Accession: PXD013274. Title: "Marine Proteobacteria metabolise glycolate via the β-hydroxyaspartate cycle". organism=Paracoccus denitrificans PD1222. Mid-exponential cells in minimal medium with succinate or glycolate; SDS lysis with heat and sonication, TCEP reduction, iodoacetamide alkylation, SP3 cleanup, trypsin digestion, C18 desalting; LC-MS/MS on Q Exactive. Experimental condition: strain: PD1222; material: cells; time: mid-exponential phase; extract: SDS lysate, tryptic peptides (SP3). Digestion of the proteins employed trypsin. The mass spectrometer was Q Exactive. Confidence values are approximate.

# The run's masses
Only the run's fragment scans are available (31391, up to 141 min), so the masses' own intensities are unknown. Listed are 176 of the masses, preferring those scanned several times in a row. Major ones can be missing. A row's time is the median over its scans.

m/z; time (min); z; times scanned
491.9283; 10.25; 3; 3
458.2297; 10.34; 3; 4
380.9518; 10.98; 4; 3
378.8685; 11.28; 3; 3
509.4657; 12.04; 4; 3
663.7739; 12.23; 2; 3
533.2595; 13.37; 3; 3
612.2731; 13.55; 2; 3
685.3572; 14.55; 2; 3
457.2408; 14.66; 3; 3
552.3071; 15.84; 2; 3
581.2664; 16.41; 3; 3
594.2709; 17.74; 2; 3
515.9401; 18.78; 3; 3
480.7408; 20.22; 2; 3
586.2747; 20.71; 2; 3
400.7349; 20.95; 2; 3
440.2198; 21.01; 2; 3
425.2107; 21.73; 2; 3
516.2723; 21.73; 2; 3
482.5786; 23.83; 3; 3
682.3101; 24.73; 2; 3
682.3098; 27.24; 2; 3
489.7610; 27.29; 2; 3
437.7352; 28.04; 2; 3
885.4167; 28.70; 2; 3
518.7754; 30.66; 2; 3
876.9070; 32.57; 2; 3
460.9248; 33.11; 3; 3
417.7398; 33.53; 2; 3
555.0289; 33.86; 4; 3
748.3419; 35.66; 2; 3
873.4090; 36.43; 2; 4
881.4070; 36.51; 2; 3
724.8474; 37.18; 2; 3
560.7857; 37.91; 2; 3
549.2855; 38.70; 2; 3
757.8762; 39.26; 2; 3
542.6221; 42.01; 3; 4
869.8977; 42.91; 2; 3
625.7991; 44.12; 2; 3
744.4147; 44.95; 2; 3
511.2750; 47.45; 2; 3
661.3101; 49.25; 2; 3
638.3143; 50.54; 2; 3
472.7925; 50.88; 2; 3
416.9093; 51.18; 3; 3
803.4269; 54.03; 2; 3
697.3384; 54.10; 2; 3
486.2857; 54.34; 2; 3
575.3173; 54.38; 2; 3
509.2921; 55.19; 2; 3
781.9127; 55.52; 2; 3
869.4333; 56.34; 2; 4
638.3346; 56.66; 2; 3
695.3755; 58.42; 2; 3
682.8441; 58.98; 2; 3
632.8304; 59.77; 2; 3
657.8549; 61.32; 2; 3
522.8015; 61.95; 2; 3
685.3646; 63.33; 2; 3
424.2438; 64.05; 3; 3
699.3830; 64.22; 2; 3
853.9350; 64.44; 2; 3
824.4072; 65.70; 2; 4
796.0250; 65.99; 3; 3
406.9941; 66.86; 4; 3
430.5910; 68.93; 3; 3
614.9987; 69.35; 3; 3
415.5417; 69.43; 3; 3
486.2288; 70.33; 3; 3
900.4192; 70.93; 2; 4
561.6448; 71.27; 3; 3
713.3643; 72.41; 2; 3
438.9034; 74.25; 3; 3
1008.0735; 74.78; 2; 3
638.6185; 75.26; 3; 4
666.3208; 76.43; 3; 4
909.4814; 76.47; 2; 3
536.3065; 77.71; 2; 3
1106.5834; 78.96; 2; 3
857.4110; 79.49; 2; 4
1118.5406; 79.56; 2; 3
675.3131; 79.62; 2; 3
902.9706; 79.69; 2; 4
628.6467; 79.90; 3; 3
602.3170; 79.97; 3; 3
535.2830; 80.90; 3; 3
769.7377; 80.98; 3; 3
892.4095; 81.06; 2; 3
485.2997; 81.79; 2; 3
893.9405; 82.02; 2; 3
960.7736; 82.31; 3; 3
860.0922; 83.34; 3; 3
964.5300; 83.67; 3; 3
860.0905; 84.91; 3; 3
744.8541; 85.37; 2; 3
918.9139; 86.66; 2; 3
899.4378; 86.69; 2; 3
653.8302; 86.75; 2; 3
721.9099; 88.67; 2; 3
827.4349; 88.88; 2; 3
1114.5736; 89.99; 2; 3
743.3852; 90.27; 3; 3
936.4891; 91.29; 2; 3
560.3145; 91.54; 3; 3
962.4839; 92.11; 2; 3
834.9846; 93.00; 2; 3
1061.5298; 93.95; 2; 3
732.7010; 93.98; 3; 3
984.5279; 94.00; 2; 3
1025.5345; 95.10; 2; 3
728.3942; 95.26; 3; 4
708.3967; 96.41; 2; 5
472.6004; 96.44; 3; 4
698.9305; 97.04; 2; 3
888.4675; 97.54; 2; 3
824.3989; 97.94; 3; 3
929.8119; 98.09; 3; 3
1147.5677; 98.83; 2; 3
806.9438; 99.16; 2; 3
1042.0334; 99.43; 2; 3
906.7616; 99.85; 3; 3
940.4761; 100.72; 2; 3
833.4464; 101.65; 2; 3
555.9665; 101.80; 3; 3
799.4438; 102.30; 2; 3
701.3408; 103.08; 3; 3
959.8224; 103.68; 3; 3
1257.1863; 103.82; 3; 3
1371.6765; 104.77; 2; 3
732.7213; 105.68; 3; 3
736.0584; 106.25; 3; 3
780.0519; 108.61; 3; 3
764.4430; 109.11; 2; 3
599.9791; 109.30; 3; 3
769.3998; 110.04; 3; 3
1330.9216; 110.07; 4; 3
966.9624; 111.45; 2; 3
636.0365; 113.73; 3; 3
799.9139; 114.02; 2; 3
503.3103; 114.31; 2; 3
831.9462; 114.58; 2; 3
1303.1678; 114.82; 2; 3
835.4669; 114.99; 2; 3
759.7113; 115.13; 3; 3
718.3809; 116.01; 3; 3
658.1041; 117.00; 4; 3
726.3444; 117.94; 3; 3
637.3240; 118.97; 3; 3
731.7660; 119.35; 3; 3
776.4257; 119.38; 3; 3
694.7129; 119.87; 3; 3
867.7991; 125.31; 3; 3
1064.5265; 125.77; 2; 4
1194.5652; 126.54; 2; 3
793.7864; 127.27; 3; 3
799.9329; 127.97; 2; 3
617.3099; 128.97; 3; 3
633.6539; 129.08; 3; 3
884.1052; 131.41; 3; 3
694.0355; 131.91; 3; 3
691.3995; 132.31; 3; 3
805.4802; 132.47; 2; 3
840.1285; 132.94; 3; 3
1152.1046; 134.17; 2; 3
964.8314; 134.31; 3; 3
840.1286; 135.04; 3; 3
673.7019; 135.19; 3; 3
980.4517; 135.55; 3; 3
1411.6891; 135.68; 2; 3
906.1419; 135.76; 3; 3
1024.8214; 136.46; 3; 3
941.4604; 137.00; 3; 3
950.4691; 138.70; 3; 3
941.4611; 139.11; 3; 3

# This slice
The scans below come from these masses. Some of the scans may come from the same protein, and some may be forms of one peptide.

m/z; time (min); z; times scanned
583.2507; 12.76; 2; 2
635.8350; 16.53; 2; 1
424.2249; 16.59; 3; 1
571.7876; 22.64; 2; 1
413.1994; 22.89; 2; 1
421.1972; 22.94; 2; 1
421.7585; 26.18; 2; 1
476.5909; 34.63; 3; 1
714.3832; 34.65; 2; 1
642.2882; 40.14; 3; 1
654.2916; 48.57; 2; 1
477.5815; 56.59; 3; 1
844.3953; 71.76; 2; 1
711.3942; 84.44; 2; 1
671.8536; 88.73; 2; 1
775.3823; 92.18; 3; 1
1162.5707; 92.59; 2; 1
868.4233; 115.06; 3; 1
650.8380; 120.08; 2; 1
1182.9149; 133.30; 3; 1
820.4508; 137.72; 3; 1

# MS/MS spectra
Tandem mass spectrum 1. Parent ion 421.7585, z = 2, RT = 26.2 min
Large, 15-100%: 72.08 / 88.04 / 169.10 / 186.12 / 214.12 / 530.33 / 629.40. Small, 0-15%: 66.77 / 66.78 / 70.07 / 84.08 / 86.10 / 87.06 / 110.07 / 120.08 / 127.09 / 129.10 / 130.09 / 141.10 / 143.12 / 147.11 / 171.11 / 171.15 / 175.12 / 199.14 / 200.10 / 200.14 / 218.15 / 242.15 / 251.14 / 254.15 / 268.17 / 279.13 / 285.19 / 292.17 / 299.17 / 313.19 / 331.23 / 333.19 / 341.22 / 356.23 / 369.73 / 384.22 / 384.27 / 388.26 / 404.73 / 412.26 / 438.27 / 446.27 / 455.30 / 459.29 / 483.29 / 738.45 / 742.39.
Sequence: NVVAAGLAK, 99%
Matched peaks:
147.11 y1 +K
218.15 y2 +A
331.23 y3 +L
388.26 y4 +G
459.29 y5 +A
530.33 y6 +A
629.40 y7 +V
214.12 b2 +NV
313.19 b3 +V
129.10 y1-H2O
130.09 y1-NH3
200.14 y2-H2O
87.06 a1
186.12 a2
285.19 a3
143.12 int(VA-CO)
171.11 int(VA)
171.15 int(VV-CO)
199.14 int(VV)
200.10 int(AAG)
242.15 int(VAA)
299.17 int(VAAG)
341.22 int(VVAA)
72.08 imm V
84.08 imm K-NH3
86.10 imm L/I

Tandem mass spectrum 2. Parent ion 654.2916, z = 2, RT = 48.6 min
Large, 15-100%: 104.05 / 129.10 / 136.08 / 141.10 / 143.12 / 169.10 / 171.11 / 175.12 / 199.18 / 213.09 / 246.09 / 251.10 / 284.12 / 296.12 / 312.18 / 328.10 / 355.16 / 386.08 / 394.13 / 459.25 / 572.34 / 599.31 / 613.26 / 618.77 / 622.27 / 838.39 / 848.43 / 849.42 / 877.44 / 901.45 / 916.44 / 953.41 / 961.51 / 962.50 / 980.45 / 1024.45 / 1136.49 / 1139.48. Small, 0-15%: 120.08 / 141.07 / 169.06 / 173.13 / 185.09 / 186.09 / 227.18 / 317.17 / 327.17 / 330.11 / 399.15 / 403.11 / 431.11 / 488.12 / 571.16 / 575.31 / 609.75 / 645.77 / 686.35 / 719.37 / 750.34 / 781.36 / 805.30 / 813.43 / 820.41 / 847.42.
Sequence: APDADGGFSWER, 90%
Matched peaks:
175.12 y1 +R
781.36 y6
838.39 y7 +G
953.41 y8 +D
1024.45 y9 +A
1139.48 y10 +D
618.77 y11²⁺ +P
169.10 b2 +AP
284.12 b3 +D
355.16 b4 +A
141.10 a2
327.17 a4
645.77 precursor-NH3²⁺
399.15 int(PDAD)
120.08 imm F

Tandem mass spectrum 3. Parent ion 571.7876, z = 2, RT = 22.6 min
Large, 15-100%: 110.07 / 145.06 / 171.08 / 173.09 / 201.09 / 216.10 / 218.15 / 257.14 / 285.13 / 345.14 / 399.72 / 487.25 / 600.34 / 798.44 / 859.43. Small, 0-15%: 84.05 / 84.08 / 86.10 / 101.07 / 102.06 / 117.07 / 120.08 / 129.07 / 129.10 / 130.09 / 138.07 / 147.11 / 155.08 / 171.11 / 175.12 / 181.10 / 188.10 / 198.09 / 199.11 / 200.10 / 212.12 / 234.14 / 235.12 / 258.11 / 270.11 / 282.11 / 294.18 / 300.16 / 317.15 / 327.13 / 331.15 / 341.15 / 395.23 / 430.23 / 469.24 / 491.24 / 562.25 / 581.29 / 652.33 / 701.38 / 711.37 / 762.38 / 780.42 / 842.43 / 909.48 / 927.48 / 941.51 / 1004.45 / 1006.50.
Sequence: SGAEPTLGPDAK, 99%
Matched peaks:
147.11 y1 +K
218.15 y2 +A
430.23 y4 +PD
487.25 y5 +G
600.34 y6 +L
701.38 y7 +T
798.44 y8 +P
399.72 y8²⁺
927.48 y9 +E
145.06 b2 +SG
216.10 b3 +A
345.14 b4 +E
129.10 y1-H2O
130.09 y1-NH3
469.24 y5-H2O
780.42 y8-H2O
909.48 y9-H2O
198.09 b3-H2O
327.13 b4-H2O
117.07 a2
188.10 a3
317.15 a4
101.07 int(GA-CO)
129.07 int(GA)
155.08 int(GP)
171.11 int(LG)
173.09 int(AE-CO)
181.10 int(PT-H2O)
199.11 int(PT)
201.09 int(AE)
258.11 int(GAE)
270.11 int(GPD)
341.15 int(GPDA)
581.29 int(PTLGPD)
84.05 imm E-H2O
84.08 imm K-NH3
86.10 imm L/I
102.06 imm E

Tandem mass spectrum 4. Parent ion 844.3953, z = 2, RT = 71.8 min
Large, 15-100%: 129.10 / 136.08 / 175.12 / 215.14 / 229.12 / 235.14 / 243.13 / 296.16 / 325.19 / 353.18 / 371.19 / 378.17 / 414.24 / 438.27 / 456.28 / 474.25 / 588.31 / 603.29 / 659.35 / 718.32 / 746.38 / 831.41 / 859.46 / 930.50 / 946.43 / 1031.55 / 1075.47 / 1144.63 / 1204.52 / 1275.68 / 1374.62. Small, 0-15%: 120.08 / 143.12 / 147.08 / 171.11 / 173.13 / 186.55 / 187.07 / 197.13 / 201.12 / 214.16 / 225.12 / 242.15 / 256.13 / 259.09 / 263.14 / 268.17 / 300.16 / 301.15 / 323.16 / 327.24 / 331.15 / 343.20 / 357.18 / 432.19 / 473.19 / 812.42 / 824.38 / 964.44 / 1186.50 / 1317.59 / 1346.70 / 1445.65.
Sequence: ELAGIEEDLDEPAMR, 99%
Matched peaks:
175.12 y1 +R
474.25 y4 +PAM
603.29 y5 +E
718.32 y6 +D
831.41 y7 +L
946.43 y8 +D
1075.47 y9 +E
1204.52 y10 +E
1317.59 y11 +I
1374.62 y12 +G
1445.65 y13 +A
243.13 b2 +EL
371.19 b4 +AG
1186.50 y10-H2O
225.12 b2-H2O
296.16 b3-H2O
353.18 b4-H2O
215.14 a2
143.12 int(GI-CO)
171.11 int(GI)
201.12 int(DL-CO)
229.12 int(DL)
242.15 int(LAG)
259.09 int(EE)
300.16 int(GIE)
473.19 int(EDLD)

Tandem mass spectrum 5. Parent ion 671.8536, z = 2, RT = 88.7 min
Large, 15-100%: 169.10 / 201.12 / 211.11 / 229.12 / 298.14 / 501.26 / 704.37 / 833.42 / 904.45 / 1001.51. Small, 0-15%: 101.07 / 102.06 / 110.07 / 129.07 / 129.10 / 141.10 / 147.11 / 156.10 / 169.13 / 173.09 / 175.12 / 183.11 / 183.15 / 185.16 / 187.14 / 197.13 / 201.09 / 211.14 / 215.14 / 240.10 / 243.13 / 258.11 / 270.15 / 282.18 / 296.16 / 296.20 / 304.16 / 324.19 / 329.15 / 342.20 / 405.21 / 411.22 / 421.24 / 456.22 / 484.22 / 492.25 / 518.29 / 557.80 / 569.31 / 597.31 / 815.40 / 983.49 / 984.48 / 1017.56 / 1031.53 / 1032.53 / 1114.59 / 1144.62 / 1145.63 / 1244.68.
Sequence: EVLPAEWLTER, 99%
Matched peaks:
175.12 y1 +R
304.16 y2 +E
405.21 y3 +T
518.29 y4 +L
704.37 y5 +W
833.42 y6 +E
904.45 y7 +A
1001.51 y8 +P
501.26 y8²⁺
1114.59 y9 +L
557.80 y9²⁺
229.12 b2 +EV
342.20 b3 +L
815.40 y6-H2O
983.49 y8-H2O
984.48 y8-NH3
492.25 y8-H2O²⁺
211.11 b2-H2O
324.19 b3-H2O
421.24 b4-H2O
102.06 a1
201.12 a2
141.10 int(PA-CO)
169.10 int(PA)
173.09 int(AE-CO)
183.15 int(LP-CO)
187.14 int(LT-CO)
197.13 int(LT-H2O)
201.09 int(AE)
211.14 int(LP)
215.14 int(LT)
282.18 int(LPA)
298.14 int(PAE)
411.22 int(LPAE)
484.22 int(PAEW)
597.31 int(PAEWL)

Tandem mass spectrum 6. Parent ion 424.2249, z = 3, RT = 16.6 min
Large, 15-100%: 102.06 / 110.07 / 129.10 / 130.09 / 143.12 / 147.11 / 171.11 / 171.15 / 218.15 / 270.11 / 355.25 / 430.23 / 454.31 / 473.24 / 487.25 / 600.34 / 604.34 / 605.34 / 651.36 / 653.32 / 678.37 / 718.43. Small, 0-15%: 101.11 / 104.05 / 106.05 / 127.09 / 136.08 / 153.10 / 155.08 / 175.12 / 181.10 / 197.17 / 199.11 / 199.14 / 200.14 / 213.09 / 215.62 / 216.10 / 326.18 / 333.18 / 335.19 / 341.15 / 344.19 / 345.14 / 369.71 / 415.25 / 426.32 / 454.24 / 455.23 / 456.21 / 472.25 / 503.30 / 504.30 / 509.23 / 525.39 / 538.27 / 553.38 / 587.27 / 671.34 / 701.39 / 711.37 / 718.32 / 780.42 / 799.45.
Compared with scan 3, this peptide measures about 128.09 Da heavier. Shared peaks include that scan's y1, y2, y4, y5, y6 and y7. Moved by the same mass: that scan's b3 to 344.19 (b4 here), b4 to 473.24 (b5 here).
Sequence: KSGAEPTLGPDAK, 99%
Matched peaks:
147.11 y1 +K
218.15 y2 +A
333.18 y3 +D
430.23 y4 +P
215.62 y4²⁺
487.25 y5 +G
600.34 y6 +L
701.39 y7 +T
344.19 b4
473.24 b5 +E
671.34 b7 +PT
129.10 y1-H2O
130.09 y1-NH3
200.14 y2-H2O
780.42 y8-H2O
199.11 b2-NH3
326.18 b4-H2O
455.23 b5-H2O
456.21 b5-NH3
653.32 b7-H2O
101.11 a1
216.10 int(SGA)
270.11 int(GPD)
341.15 int(GPDA)
345.14 int(SGAE)
102.06 imm E
Further peaks fit a co-eluting peptide: RVVVVMDHTSK (3+, m/z 424.24): y3 335.19, b3 355.25, b4 454.31, y4 472.25, b5 553.38, y6 718.32, b7 799.45

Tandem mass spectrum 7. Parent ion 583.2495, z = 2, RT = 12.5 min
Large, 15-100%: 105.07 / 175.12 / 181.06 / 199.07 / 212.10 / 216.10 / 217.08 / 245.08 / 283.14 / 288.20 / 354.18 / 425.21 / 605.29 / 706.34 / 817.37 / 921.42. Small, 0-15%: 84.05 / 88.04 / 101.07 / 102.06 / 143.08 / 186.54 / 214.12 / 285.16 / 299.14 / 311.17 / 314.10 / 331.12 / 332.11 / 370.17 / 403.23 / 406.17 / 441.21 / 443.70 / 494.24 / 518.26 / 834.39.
Sequence: DESQTSDDIR, 99%
Matched peaks:
175.12 y1 +R
288.20 y2 +I
403.23 y3 +D
518.26 y4 +D
605.29 y5 +S
706.34 y6 +T
834.39 y7 +Q
921.42 y8 +S
245.08 b2 +DE
332.11 b3 +S
817.37 y7-NH3
314.10 b3-H2O
88.04 a1
217.08 a2
216.10 int(SQ)
84.05 imm E-H2O
101.07 imm Q
102.06 imm E

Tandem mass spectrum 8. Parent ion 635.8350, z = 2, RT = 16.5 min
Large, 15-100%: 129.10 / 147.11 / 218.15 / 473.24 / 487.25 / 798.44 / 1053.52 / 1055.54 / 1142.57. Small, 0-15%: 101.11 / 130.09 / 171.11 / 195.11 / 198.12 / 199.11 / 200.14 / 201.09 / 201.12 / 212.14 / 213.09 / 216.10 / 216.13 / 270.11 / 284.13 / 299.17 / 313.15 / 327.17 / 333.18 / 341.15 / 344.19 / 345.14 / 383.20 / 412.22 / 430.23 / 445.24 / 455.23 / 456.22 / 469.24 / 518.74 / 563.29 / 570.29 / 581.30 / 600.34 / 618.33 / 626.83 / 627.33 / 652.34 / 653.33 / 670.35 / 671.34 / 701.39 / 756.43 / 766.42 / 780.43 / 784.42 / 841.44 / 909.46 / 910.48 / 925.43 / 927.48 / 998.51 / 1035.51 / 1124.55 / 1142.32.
The same neutral mass as scan 6, in a different charge state and at about the same time. Shared peaks include scan 6's b7, y1, y2, y3, y4, y5, y6 and y7.
Sequence: KSGAEPTLGPDAK, 99%
Matched peaks:
147.11 y1 +K
218.15 y2 +A
333.18 y3 +D
430.23 y4 +P
487.25 y5 +G
600.34 y6 +L
701.39 y7 +T
798.44 y8 +P
927.48 y9 +E
998.51 y10 +A
1055.54 y11 +G
1142.57 y12 +S
216.13 b2 +KS
344.19 b4 +GA
473.24 b5 +E
570.29 b6 +P
671.34 b7 +T
784.42 b8 +L
841.44 b9 +G
1053.52 b11 +PD
1124.55 b12 +A
129.10 y1-H2O
130.09 y1-NH3
200.14 y2-H2O
201.12 y2-NH3
412.22 y4-H2O
469.24 y5-H2O
780.43 y8-H2O
909.46 y9-H2O
198.12 b2-H2O
199.11 b2-NH3
327.17 b4-NH3
455.23 b5-H2O
653.33 b7-H2O
1035.51 b11-H2O
101.11 a1
445.24 a5
626.83 precursor-H2O²⁺
627.33 precursor-NH3²⁺
171.11 int(LG)
201.09 int(AE)
213.09 int(PD)
216.10 int(SGA)
270.11 int(GPD)
341.15 int(GPDA)
345.14 int(SGAE)
581.30 int(PTLGPD)

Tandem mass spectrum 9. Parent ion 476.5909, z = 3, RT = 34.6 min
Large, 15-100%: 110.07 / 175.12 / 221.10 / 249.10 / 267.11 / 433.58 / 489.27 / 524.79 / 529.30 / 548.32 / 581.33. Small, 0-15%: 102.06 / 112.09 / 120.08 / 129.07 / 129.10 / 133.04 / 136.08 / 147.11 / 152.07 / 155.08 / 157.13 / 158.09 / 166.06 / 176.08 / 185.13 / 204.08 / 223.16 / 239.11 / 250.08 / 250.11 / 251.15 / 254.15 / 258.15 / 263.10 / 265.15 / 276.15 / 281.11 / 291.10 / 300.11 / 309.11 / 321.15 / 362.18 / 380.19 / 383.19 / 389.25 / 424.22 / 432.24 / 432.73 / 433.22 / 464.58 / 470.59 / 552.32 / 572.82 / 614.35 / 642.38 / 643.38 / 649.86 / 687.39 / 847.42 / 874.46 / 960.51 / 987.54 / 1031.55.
Sequence: EHLALC[Carbamidomethyl]RPIYR, 99%
Matched peaks:
175.12 y1 +R
548.32 y4 +PIY
432.73 y6²⁺ +C[Carbamidomethyl]R
489.27 y7²⁺ +L
524.79 y8²⁺ +A
581.33 y9²⁺ +L
649.86 y10²⁺ +H
433.58 y10³⁺
267.11 b2 +EH
380.19 b3 +L
158.09 y1-NH3
321.15 y2-NH3
687.39 y5-NH3
847.42 y6-NH3
424.22 y6-NH3²⁺
960.51 y7-NH3
1031.55 y8-NH3
572.82 y9-NH3²⁺
249.10 b2-H2O
362.18 b3-H2O
433.22 b4-H2O
102.06 a1
239.11 a2
470.59 precursor-H2O³⁺
157.13 int(LA-CO)
185.13 int(LA)
223.16 int(HL-CO)
251.15 int(HL)
110.07 imm H
112.09 imm R-NH3
133.04 imm C(cam)
136.08 imm Y

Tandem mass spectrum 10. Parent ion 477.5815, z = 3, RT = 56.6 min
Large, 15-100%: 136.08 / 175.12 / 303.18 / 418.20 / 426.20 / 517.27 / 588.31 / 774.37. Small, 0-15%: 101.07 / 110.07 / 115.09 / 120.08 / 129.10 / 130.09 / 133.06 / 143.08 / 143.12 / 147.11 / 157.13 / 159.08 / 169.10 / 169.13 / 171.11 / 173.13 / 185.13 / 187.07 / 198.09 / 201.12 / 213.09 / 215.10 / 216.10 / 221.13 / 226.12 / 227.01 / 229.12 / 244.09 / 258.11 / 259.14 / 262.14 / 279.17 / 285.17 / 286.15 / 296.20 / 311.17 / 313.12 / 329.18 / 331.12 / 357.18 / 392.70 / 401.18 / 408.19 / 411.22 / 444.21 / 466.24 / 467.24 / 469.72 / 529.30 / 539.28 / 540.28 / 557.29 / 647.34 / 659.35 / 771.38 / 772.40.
Sequence: LDQSLVDAAVDQR with an M+1 precursor, 90%
Matched peaks:
175.12 y1 +R
303.18 y2 +Q
418.20 y3 +D
517.27 y4 +V
259.14 y4²⁺
588.31 y5 +A
659.35 y6 +A
774.37 y7 +D
229.12 b2 +LD
357.18 b3 +Q
444.21 b4 +S
557.29 b5 +L
771.38 b7 +VD
285.17 y2-H2O
286.15 y2-NH3
401.18 y3-NH3
426.20 b4-H2O
539.28 b5-H2O
201.12 a2
329.18 a3
115.09 int(AA-CO)
143.08 int(AA)
143.12 int(AV-CO)
159.08 int(DA-CO)
171.11 int(AV)
187.07 int(DA)
198.09 int(QS-H2O)
215.10 int(VD)
216.10 int(QS)
244.09 int(DQ)
258.11 int(DAA)
313.12 int(DQS-H2O)
331.12 int(DQS)
101.07 imm Q

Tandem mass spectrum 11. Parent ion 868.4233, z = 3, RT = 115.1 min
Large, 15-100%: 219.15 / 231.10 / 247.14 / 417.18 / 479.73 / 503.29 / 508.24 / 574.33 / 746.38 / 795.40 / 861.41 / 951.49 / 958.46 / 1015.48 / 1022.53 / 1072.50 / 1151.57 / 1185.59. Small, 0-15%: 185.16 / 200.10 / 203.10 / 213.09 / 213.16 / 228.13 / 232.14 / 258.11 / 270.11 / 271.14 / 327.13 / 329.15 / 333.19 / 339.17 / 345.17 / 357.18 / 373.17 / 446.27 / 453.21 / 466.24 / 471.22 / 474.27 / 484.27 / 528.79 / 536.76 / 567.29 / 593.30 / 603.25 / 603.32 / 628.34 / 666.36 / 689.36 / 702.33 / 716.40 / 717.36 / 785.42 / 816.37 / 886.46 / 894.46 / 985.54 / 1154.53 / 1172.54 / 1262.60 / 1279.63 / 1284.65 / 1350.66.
Sequence: TEWWVNPTGTFVIGGPDGDAGLTGR, 99%
Matched peaks:
232.14 y2 +GR
333.19 y3 +T
446.27 y4 +L
503.29 y5 +G
574.33 y6 +A
689.36 y7 +D
746.38 y8 +G
861.41 y9 +D
958.46 y10 +P
479.73 y10²⁺
1015.48 y11 +G
508.24 y11²⁺
1072.50 y12 +G
536.76 y12²⁺
1185.59 y13 +I
593.30 y13²⁺
1284.65 y14 +V
795.40 y17²⁺ +GTF
231.10 b2 +TE
417.18 b3 +W
603.25 b4 +W
702.33 b5 +V
816.37 b6 +N
1172.54 b10
471.22 y10-NH3²⁺
213.09 b2-H2O
1154.53 b10-H2O
203.10 a2
185.16 int(VI-CO)
213.16 int(VI)
228.13 int(IGG)
270.11 int(GPD)
327.13 int(GGPD)
345.17 int(WW-CO)
357.18 int(PTGT)
373.17 int(WW)
Further peaks fit a co-eluting peptide: FVINPDVTVAQAAQEAGVEVTGYAR (3+, m/z 869.11): b2 247.14, y4 466.24, b4 474.27, y5 567.29, y6 666.36, b7 785.42, b8 886.46, y8 894.46, y9 951.49, b9 985.54, y10 1022.53, y11 1151.57, y12 1279.63, y13 1350.66

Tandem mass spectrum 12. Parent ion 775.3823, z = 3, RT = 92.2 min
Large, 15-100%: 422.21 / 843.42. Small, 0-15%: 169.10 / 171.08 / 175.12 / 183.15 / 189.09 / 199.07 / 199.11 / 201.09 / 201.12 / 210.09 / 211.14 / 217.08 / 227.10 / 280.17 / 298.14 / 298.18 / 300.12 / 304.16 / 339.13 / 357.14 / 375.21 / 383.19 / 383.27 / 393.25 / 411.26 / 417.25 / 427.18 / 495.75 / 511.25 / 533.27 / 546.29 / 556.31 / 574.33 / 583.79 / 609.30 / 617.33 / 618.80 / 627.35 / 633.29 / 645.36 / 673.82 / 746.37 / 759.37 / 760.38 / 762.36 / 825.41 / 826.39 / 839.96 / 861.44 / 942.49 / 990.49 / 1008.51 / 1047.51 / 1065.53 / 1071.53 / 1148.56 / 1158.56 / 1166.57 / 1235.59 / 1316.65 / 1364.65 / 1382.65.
Sequence: PLSIYADTFGTSEVPEAEIER, 99%
Matched peaks:
175.12 y1 +R
304.16 y2 +E
417.25 y3 +I
546.29 y4 +E
617.33 y5 +A
746.37 y6 +E
843.42 y7 +P
422.21 y7²⁺
942.49 y8 +V
1071.53 y9 +E
1158.56 y10 +S
211.14 b2 +PL
298.18 b3 +S
411.26 b4 +I
574.33 b5 +Y
645.36 b6 +A
760.38 b7 +D
861.44 b8 +T
1008.51 b9 +F
1065.53 b10 +G
1166.57 b11 +T
1382.65 b13 +SE
825.41 y7-H2O
826.39 y7-NH3
280.17 b3-H2O
393.25 b4-H2O
556.31 b5-H2O
627.35 b6-H2O
990.49 b9-H2O
1047.51 b10-H2O
1148.56 b11-H2O
1235.59 b12-H2O
1364.65 b13-H2O
183.15 a2
383.27 a4
171.08 int(TS-H2O)
189.09 int(TS)
199.07 int(DT-H2O)
199.11 int(PE-CO)
201.09 int(EA)
201.12 int(LS)
217.08 int(DT)
227.10 int(PE)
298.14 int(PEA)
427.18 int(PEAE)

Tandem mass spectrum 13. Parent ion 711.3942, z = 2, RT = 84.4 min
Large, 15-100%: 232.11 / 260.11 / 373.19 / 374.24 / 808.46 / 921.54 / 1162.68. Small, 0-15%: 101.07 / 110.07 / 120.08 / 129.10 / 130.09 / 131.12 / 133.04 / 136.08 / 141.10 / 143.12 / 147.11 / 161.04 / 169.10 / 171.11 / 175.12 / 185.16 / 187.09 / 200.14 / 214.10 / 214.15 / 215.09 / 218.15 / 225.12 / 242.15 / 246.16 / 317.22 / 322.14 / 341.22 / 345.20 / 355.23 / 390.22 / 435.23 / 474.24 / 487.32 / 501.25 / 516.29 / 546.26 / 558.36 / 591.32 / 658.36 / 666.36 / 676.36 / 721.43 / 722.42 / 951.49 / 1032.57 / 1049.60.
Sequence: C[Carbamidomethyl]VIQLSYAIGVAK, 99%
Matched peaks:
147.11 y1 +K
218.15 y2 +A
317.22 y3 +V
374.24 y4 +G
487.32 y5 +I
558.36 y6 +A
721.43 y7 +Y
808.46 y8 +S
921.54 y9 +L
1049.60 y10 +Q
1162.68 y11 +I
260.11 b2 +C[Carbamidomethyl]V
373.19 b3 +I
501.25 b4 +Q
129.10 y1-H2O
130.09 y1-NH3
200.14 y2-H2O
1032.57 y10-NH3
516.29 y10-H2O²⁺
133.04 a1
232.11 a2
345.20 a3
143.12 int(IG-CO)
171.11 int(IG)
214.15 int(IQ-CO)
242.15 int(IQ)
322.14 int(SYA)
341.22 int(VIQ)
355.23 int(IQL)
435.23 int(LSYA)
101.07 imm Q
136.08 imm Y

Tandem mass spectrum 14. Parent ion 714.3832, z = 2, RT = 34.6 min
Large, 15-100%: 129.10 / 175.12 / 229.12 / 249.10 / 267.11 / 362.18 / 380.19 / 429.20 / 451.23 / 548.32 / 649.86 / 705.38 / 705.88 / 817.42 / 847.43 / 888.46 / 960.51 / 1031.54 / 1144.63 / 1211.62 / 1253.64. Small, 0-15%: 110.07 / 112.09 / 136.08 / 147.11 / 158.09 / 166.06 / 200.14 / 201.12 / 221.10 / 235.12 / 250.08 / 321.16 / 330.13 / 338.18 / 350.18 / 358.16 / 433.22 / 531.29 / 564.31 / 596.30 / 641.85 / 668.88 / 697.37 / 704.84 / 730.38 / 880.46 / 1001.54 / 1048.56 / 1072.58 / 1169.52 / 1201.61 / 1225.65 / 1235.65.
Same neutral mass as scan 9, at another charge and at about the same time. Shared peaks include that scan's b2, b3, y1, y4 and y10²⁺.
Sequence: EHLALC[Carbamidomethyl]RPIYR, 99%
Matched peaks:
175.12 y1 +R
338.18 y2 +Y
548.32 y4 +PI
1048.56 y8
649.86 y10²⁺ +HL
267.11 b2 +EH
380.19 b3 +L
451.23 b4 +A
564.31 b5 +L
880.46 b7 +C[Carbamidomethyl]R
1253.64 b10 +PIY
158.09 y1-NH3
321.16 y2-NH3
531.29 y4-NH3
847.43 y6-NH3
960.51 y7-NH3
1031.54 y8-NH3
1144.63 y9-NH3
249.10 b2-H2O
362.18 b3-H2O
433.22 b4-H2O
1072.58 b9-H2O
1235.65 b10-H2O
1225.65 a10
705.38 precursor-H2O²⁺
705.88 precursor-NH3²⁺
110.07 imm H
112.09 imm R-NH3
136.08 imm Y

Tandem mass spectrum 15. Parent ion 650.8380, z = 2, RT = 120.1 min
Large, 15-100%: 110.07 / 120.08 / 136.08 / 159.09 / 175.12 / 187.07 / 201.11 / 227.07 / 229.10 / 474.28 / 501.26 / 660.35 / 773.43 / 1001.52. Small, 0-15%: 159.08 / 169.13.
Sequence: ADLPMLADWLR, 99%
Matched peaks:
175.12 y1 +R
474.28 y3 +WL
660.35 y5 +AD
773.43 y6 +L
1001.52 y8 +PM
501.26 y8²⁺
187.07 b2 +AD
159.08 a2
201.11 int(PM-CO)
229.10 int(PM)
159.09 imm W

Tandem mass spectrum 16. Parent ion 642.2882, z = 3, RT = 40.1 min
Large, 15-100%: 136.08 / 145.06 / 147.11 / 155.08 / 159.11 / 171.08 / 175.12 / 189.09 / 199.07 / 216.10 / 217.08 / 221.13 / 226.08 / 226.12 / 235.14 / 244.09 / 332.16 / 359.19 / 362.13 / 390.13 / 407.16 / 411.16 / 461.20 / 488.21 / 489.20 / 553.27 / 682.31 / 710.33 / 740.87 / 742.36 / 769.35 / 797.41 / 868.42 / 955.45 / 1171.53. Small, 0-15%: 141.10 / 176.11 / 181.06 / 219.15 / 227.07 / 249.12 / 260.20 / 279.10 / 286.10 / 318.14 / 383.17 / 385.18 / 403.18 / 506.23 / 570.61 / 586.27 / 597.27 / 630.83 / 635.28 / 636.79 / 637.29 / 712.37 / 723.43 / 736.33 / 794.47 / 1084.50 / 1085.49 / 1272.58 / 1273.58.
Sequence: QDYVFTSESVSEGHPDK, 99%
Matched peaks:
147.11 y1 +K
359.19 y3 +PD
553.27 y5 +GH
682.31 y6 +E
769.35 y7 +S
385.18 y7²⁺
868.42 y8 +V
955.45 y9 +S
1084.50 y10 +E
1171.53 y11 +S
586.27 y11²⁺
1272.58 y12 +T
636.79 y12²⁺
710.33 y13²⁺ +F
244.09 b2 +QD
407.16 b3 +Y
506.23 b4 +V
226.08 b2-H2O
227.07 b2-NH3
390.13 b3-NH3
488.21 b4-H2O
489.20 b4-NH3
635.28 b5-H2O
736.33 b6-H2O
216.10 a2
171.08 int(TS-H2O)
189.09 int(TS)
199.07 int(SE-H2O)
217.08 int(SE)
221.13 int(FT-CO)
249.12 int(FT)
279.10 int(DY)
403.18 int(SESV)
411.16 int(SEGH)
136.08 imm Y
1273.58 y12 M+1

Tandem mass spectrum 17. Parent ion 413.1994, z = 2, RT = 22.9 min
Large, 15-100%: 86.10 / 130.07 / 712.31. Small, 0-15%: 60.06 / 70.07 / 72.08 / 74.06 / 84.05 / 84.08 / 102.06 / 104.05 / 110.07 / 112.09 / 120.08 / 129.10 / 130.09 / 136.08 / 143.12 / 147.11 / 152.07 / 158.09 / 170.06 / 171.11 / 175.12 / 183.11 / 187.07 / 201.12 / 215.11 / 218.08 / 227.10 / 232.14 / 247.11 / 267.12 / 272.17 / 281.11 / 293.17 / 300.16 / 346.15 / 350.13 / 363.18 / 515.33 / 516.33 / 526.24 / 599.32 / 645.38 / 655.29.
Sequence: LGEYMGR, 99%
Matched peaks:
175.12 y1 +R
232.14 y2 +G
363.18 y3 +M
526.24 y4 +Y
655.29 y5 +E
712.31 y6 +G
171.11 b2 +LG
300.16 b3 +E
158.09 y1-NH3
215.11 y2-NH3
346.15 y3-NH3
143.12 a2
187.07 int(GE)
350.13 int(GEY)
84.05 imm E-H2O
86.10 imm L/I
102.06 imm E
104.05 imm M
112.09 imm R-NH3
136.08 imm Y

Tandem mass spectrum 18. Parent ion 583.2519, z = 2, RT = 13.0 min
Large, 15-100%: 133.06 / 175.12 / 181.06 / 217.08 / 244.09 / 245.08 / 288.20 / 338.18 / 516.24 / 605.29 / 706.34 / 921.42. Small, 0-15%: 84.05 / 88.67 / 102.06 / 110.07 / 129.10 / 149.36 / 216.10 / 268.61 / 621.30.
Same precursor as scan 7. The peaks in common include scan 7's b2, y1, y2, y5, y6 and y8.
Sequence: DESQTSDDIR, 99%
Matched peaks:
175.12 y1 +R
288.20 y2 +I
605.29 y5 +SDD
706.34 y6 +T
921.42 y8 +SQ
245.08 b2 +DE
217.08 a2
216.10 int(SQ)
84.05 imm E-H2O
102.06 imm E

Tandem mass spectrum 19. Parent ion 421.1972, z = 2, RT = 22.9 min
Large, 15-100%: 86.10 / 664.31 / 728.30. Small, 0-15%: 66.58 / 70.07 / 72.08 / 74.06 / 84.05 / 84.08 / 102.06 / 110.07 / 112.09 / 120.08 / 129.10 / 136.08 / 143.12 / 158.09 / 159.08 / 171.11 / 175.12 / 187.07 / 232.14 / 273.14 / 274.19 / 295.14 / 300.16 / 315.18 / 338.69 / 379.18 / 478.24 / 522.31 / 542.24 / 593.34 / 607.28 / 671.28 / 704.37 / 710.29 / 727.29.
Against scan 17, this peptide measures about 16.00 Da heavier. Shared peaks include that scan's b2, b3, y1 and y2. Shifted by that mass: scan 17's y3 to 379.18, y4 to 542.24, y5 to 671.28, y6 to 728.30.
Sequence: LGEYM[Oxidation]GR, 99%
Matched peaks:
175.12 y1 +R
232.14 y2 +G
379.18 y3 +M[Oxidation]
542.24 y4 +Y
671.28 y5 +E
728.30 y6 +G
171.11 b2 +LG
300.16 b3 +E
158.09 y1-NH3
315.18 y3-CH4SO
478.24 y4-CH4SO
607.28 y5-CH4SO
664.31 y6-CH4SO
710.29 y6-H2O
143.12 a2
159.08 int(GE-CO)
187.07 int(GE)
84.05 imm E-H2O
86.10 imm L/I
102.06 imm E
112.09 imm R-NH3
136.08 imm Y

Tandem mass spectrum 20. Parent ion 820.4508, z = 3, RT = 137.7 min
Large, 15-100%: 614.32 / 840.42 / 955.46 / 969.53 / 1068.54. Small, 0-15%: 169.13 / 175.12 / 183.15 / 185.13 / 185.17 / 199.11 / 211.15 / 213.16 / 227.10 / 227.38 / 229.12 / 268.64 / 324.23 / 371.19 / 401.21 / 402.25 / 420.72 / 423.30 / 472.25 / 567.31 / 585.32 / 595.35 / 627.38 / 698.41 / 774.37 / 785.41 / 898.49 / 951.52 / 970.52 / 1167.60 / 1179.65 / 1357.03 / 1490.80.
Sequence: ALADTLLAEAPILVIDPEPDNLR, 99%
Matched peaks:
175.12 y1 +R
402.25 y3 +NL
614.32 y5 +PD
840.42 y7 +PE
420.72 y7²⁺
955.46 y8 +D
1068.54 y9 +I
1167.60 y10 +V
1490.80 y13 +PIL
185.13 b2 +AL
371.19 b4 +AD
472.25 b5 +T
585.32 b6 +L
698.41 b7 +L
898.49 b9 +AE
969.53 b10 +A
1179.65 b12 +PI
567.31 b6-H2O
951.52 b10-H2O
183.15 int(PI-CO)
185.17 int(LV-CO)
199.11 int(PE-CO)
211.15 int(PI)
213.16 int(LV)
227.10 int(PE)
229.12 int(ID)
324.23 int(PIL)
401.21 int(LADT)
423.30 int(PILV)

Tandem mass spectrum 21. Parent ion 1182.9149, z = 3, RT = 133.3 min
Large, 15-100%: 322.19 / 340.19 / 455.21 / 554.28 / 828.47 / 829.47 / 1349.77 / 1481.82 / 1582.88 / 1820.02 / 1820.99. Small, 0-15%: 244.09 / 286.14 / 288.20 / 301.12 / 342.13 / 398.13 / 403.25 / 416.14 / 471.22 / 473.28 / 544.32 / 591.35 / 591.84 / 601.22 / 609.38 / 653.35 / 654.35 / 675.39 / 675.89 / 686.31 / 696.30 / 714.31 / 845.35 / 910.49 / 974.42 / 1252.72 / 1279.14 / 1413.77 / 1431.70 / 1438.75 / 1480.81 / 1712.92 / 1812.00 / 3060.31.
Sequence: DGAGDQGIMFGYAVDETPELMPAPIQYAHAILR, 90%
Matched peaks:
288.20 y2 +LR
609.38 y5 +HAI
591.35 y10²⁺
1252.72 y11 +A
1349.77 y12 +P
675.39 y12²⁺
1480.81 y13 +M
1820.02 y16 +PEL
910.49 y16²⁺
244.09 b3 +DGA
301.12 b4 +G
416.14 b5 +D
601.22 b7 +QG
714.31 b8 +I
845.35 b9 +M
398.13 b5-H2O
696.30 b8-H2O
974.42 b10-H2O
686.31 a8
322.19 int(HAI)
340.19 int(PEL)
591.84 y10²⁺ M+1
675.89 y12²⁺ M+1
1481.82 y13 M+1

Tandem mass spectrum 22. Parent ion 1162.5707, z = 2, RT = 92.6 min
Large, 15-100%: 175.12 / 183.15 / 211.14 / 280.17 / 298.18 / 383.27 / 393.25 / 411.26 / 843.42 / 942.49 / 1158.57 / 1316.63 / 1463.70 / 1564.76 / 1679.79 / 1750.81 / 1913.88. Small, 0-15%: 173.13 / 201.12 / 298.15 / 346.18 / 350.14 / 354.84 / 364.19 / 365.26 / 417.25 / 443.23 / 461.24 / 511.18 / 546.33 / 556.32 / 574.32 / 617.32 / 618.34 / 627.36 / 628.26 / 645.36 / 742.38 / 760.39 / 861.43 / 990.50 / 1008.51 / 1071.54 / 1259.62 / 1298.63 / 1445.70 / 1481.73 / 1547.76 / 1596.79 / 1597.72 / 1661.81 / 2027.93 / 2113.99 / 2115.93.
The same neutral mass as scan 12, at another charge and at about the same time. Shared peaks include that scan's b9, y1, y3, y5, y7, y8, y9 and y10.
Sequence: PLSIYADTFGTSEVPEAEIER, 99%
Matched peaks:
175.12 y1 +R
417.25 y3 +IE
617.32 y5 +AE
843.42 y7 +PE
942.49 y8 +V
1071.54 y9 +E
1158.57 y10 +S
1259.62 y11 +T
1316.63 y12 +G
1463.70 y13 +F
1564.76 y14 +T
1679.79 y15 +D
1750.81 y16 +A
1913.88 y17 +Y
2113.99 y19 +SI
211.14 b2 +PL
298.18 b3 +S
411.26 b4 +I
574.32 b5 +Y
645.36 b6 +A
760.39 b7 +D
1008.51 b9 +TF
1481.73 b14
1298.63 y12-H2O
1445.70 y13-H2O
280.17 b3-H2O
393.25 b4-H2O
556.32 b5-H2O
627.36 b6-H2O
742.38 b7-H2O
990.50 b9-H2O
183.15 a2
383.27 a4
546.33 a5
173.13 int(LS-CO)
201.12 int(LS)
346.18 int(SIY-H2O)
350.14 int(YAD)
364.19 int(SIY)

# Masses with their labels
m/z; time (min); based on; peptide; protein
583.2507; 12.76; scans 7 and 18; DESQTSDDIR; metK
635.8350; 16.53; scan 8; KSGAEPTLGPDAK; metK
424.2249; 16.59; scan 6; KSGAEPTLGPDAK; metK
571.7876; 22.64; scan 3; SGAEPTLGPDAK; metK
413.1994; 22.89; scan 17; LGEYMGR; metK
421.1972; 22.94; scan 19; LGEYM[Oxidation]GR; metK
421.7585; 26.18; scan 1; NVVAAGLAK; metK
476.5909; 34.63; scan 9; EHLALC[Carbamidomethyl]RPIYR; metK
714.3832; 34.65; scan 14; EHLALC[Carbamidomethyl]RPIYR; metK
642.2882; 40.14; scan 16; QDYVFTSESVSEGHPDK; metK
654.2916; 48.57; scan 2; APDADGGFSWER; metK
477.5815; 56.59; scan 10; LDQSLVDAAVDQR with an M+1 precursor; atpF
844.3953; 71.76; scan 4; ELAGIEEDLDEPAMR; GCN5-related N-acetyltransferase (A1B3N8)
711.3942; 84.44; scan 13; C[Carbamidomethyl]VIQLSYAIGVAK; metK
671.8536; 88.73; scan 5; EVLPAEWLTER; metK
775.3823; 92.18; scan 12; PLSIYADTFGTSEVPEAEIER; metK
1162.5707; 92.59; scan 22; PLSIYADTFGTSEVPEAEIER; metK
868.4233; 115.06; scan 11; TEWWVNPTGTFVIGGPDGDAGLTGR; metK
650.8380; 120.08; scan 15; ADLPMLADWLR; GCN5-related N-acetyltransferase (A1B3N8)
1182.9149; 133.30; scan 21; DGAGDQGIMFGYAVDETPELMPAPIQYAHAILR; metK
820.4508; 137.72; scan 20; ALADTLLAEAPILVIDPEPDNLR; GCN5-related N-acetyltransferase (A1B3N8)

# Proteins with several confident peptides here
- Scans 1, 2, 3, 5, 6, 7, 8, 9, 11, 12, 13, 14, 16, 17, 18, 19, 21 and 22: 13 peptides of S-adenosylmethionine synthase (metK, A1B374). These scans cover residues 4-20, 67-73, 117-149, 156-168, 194-203, 212-247, 287-295, 297-330, 345-355 and 366-377 of its 388 residues.
- Scans 4, 15 and 20: 3 peptides of GCN5-related N-acetyltransferase (Pden_2040, A1B3N8). These scans cover residues 12-22, 36-50 and 105-127 of its 158 residues.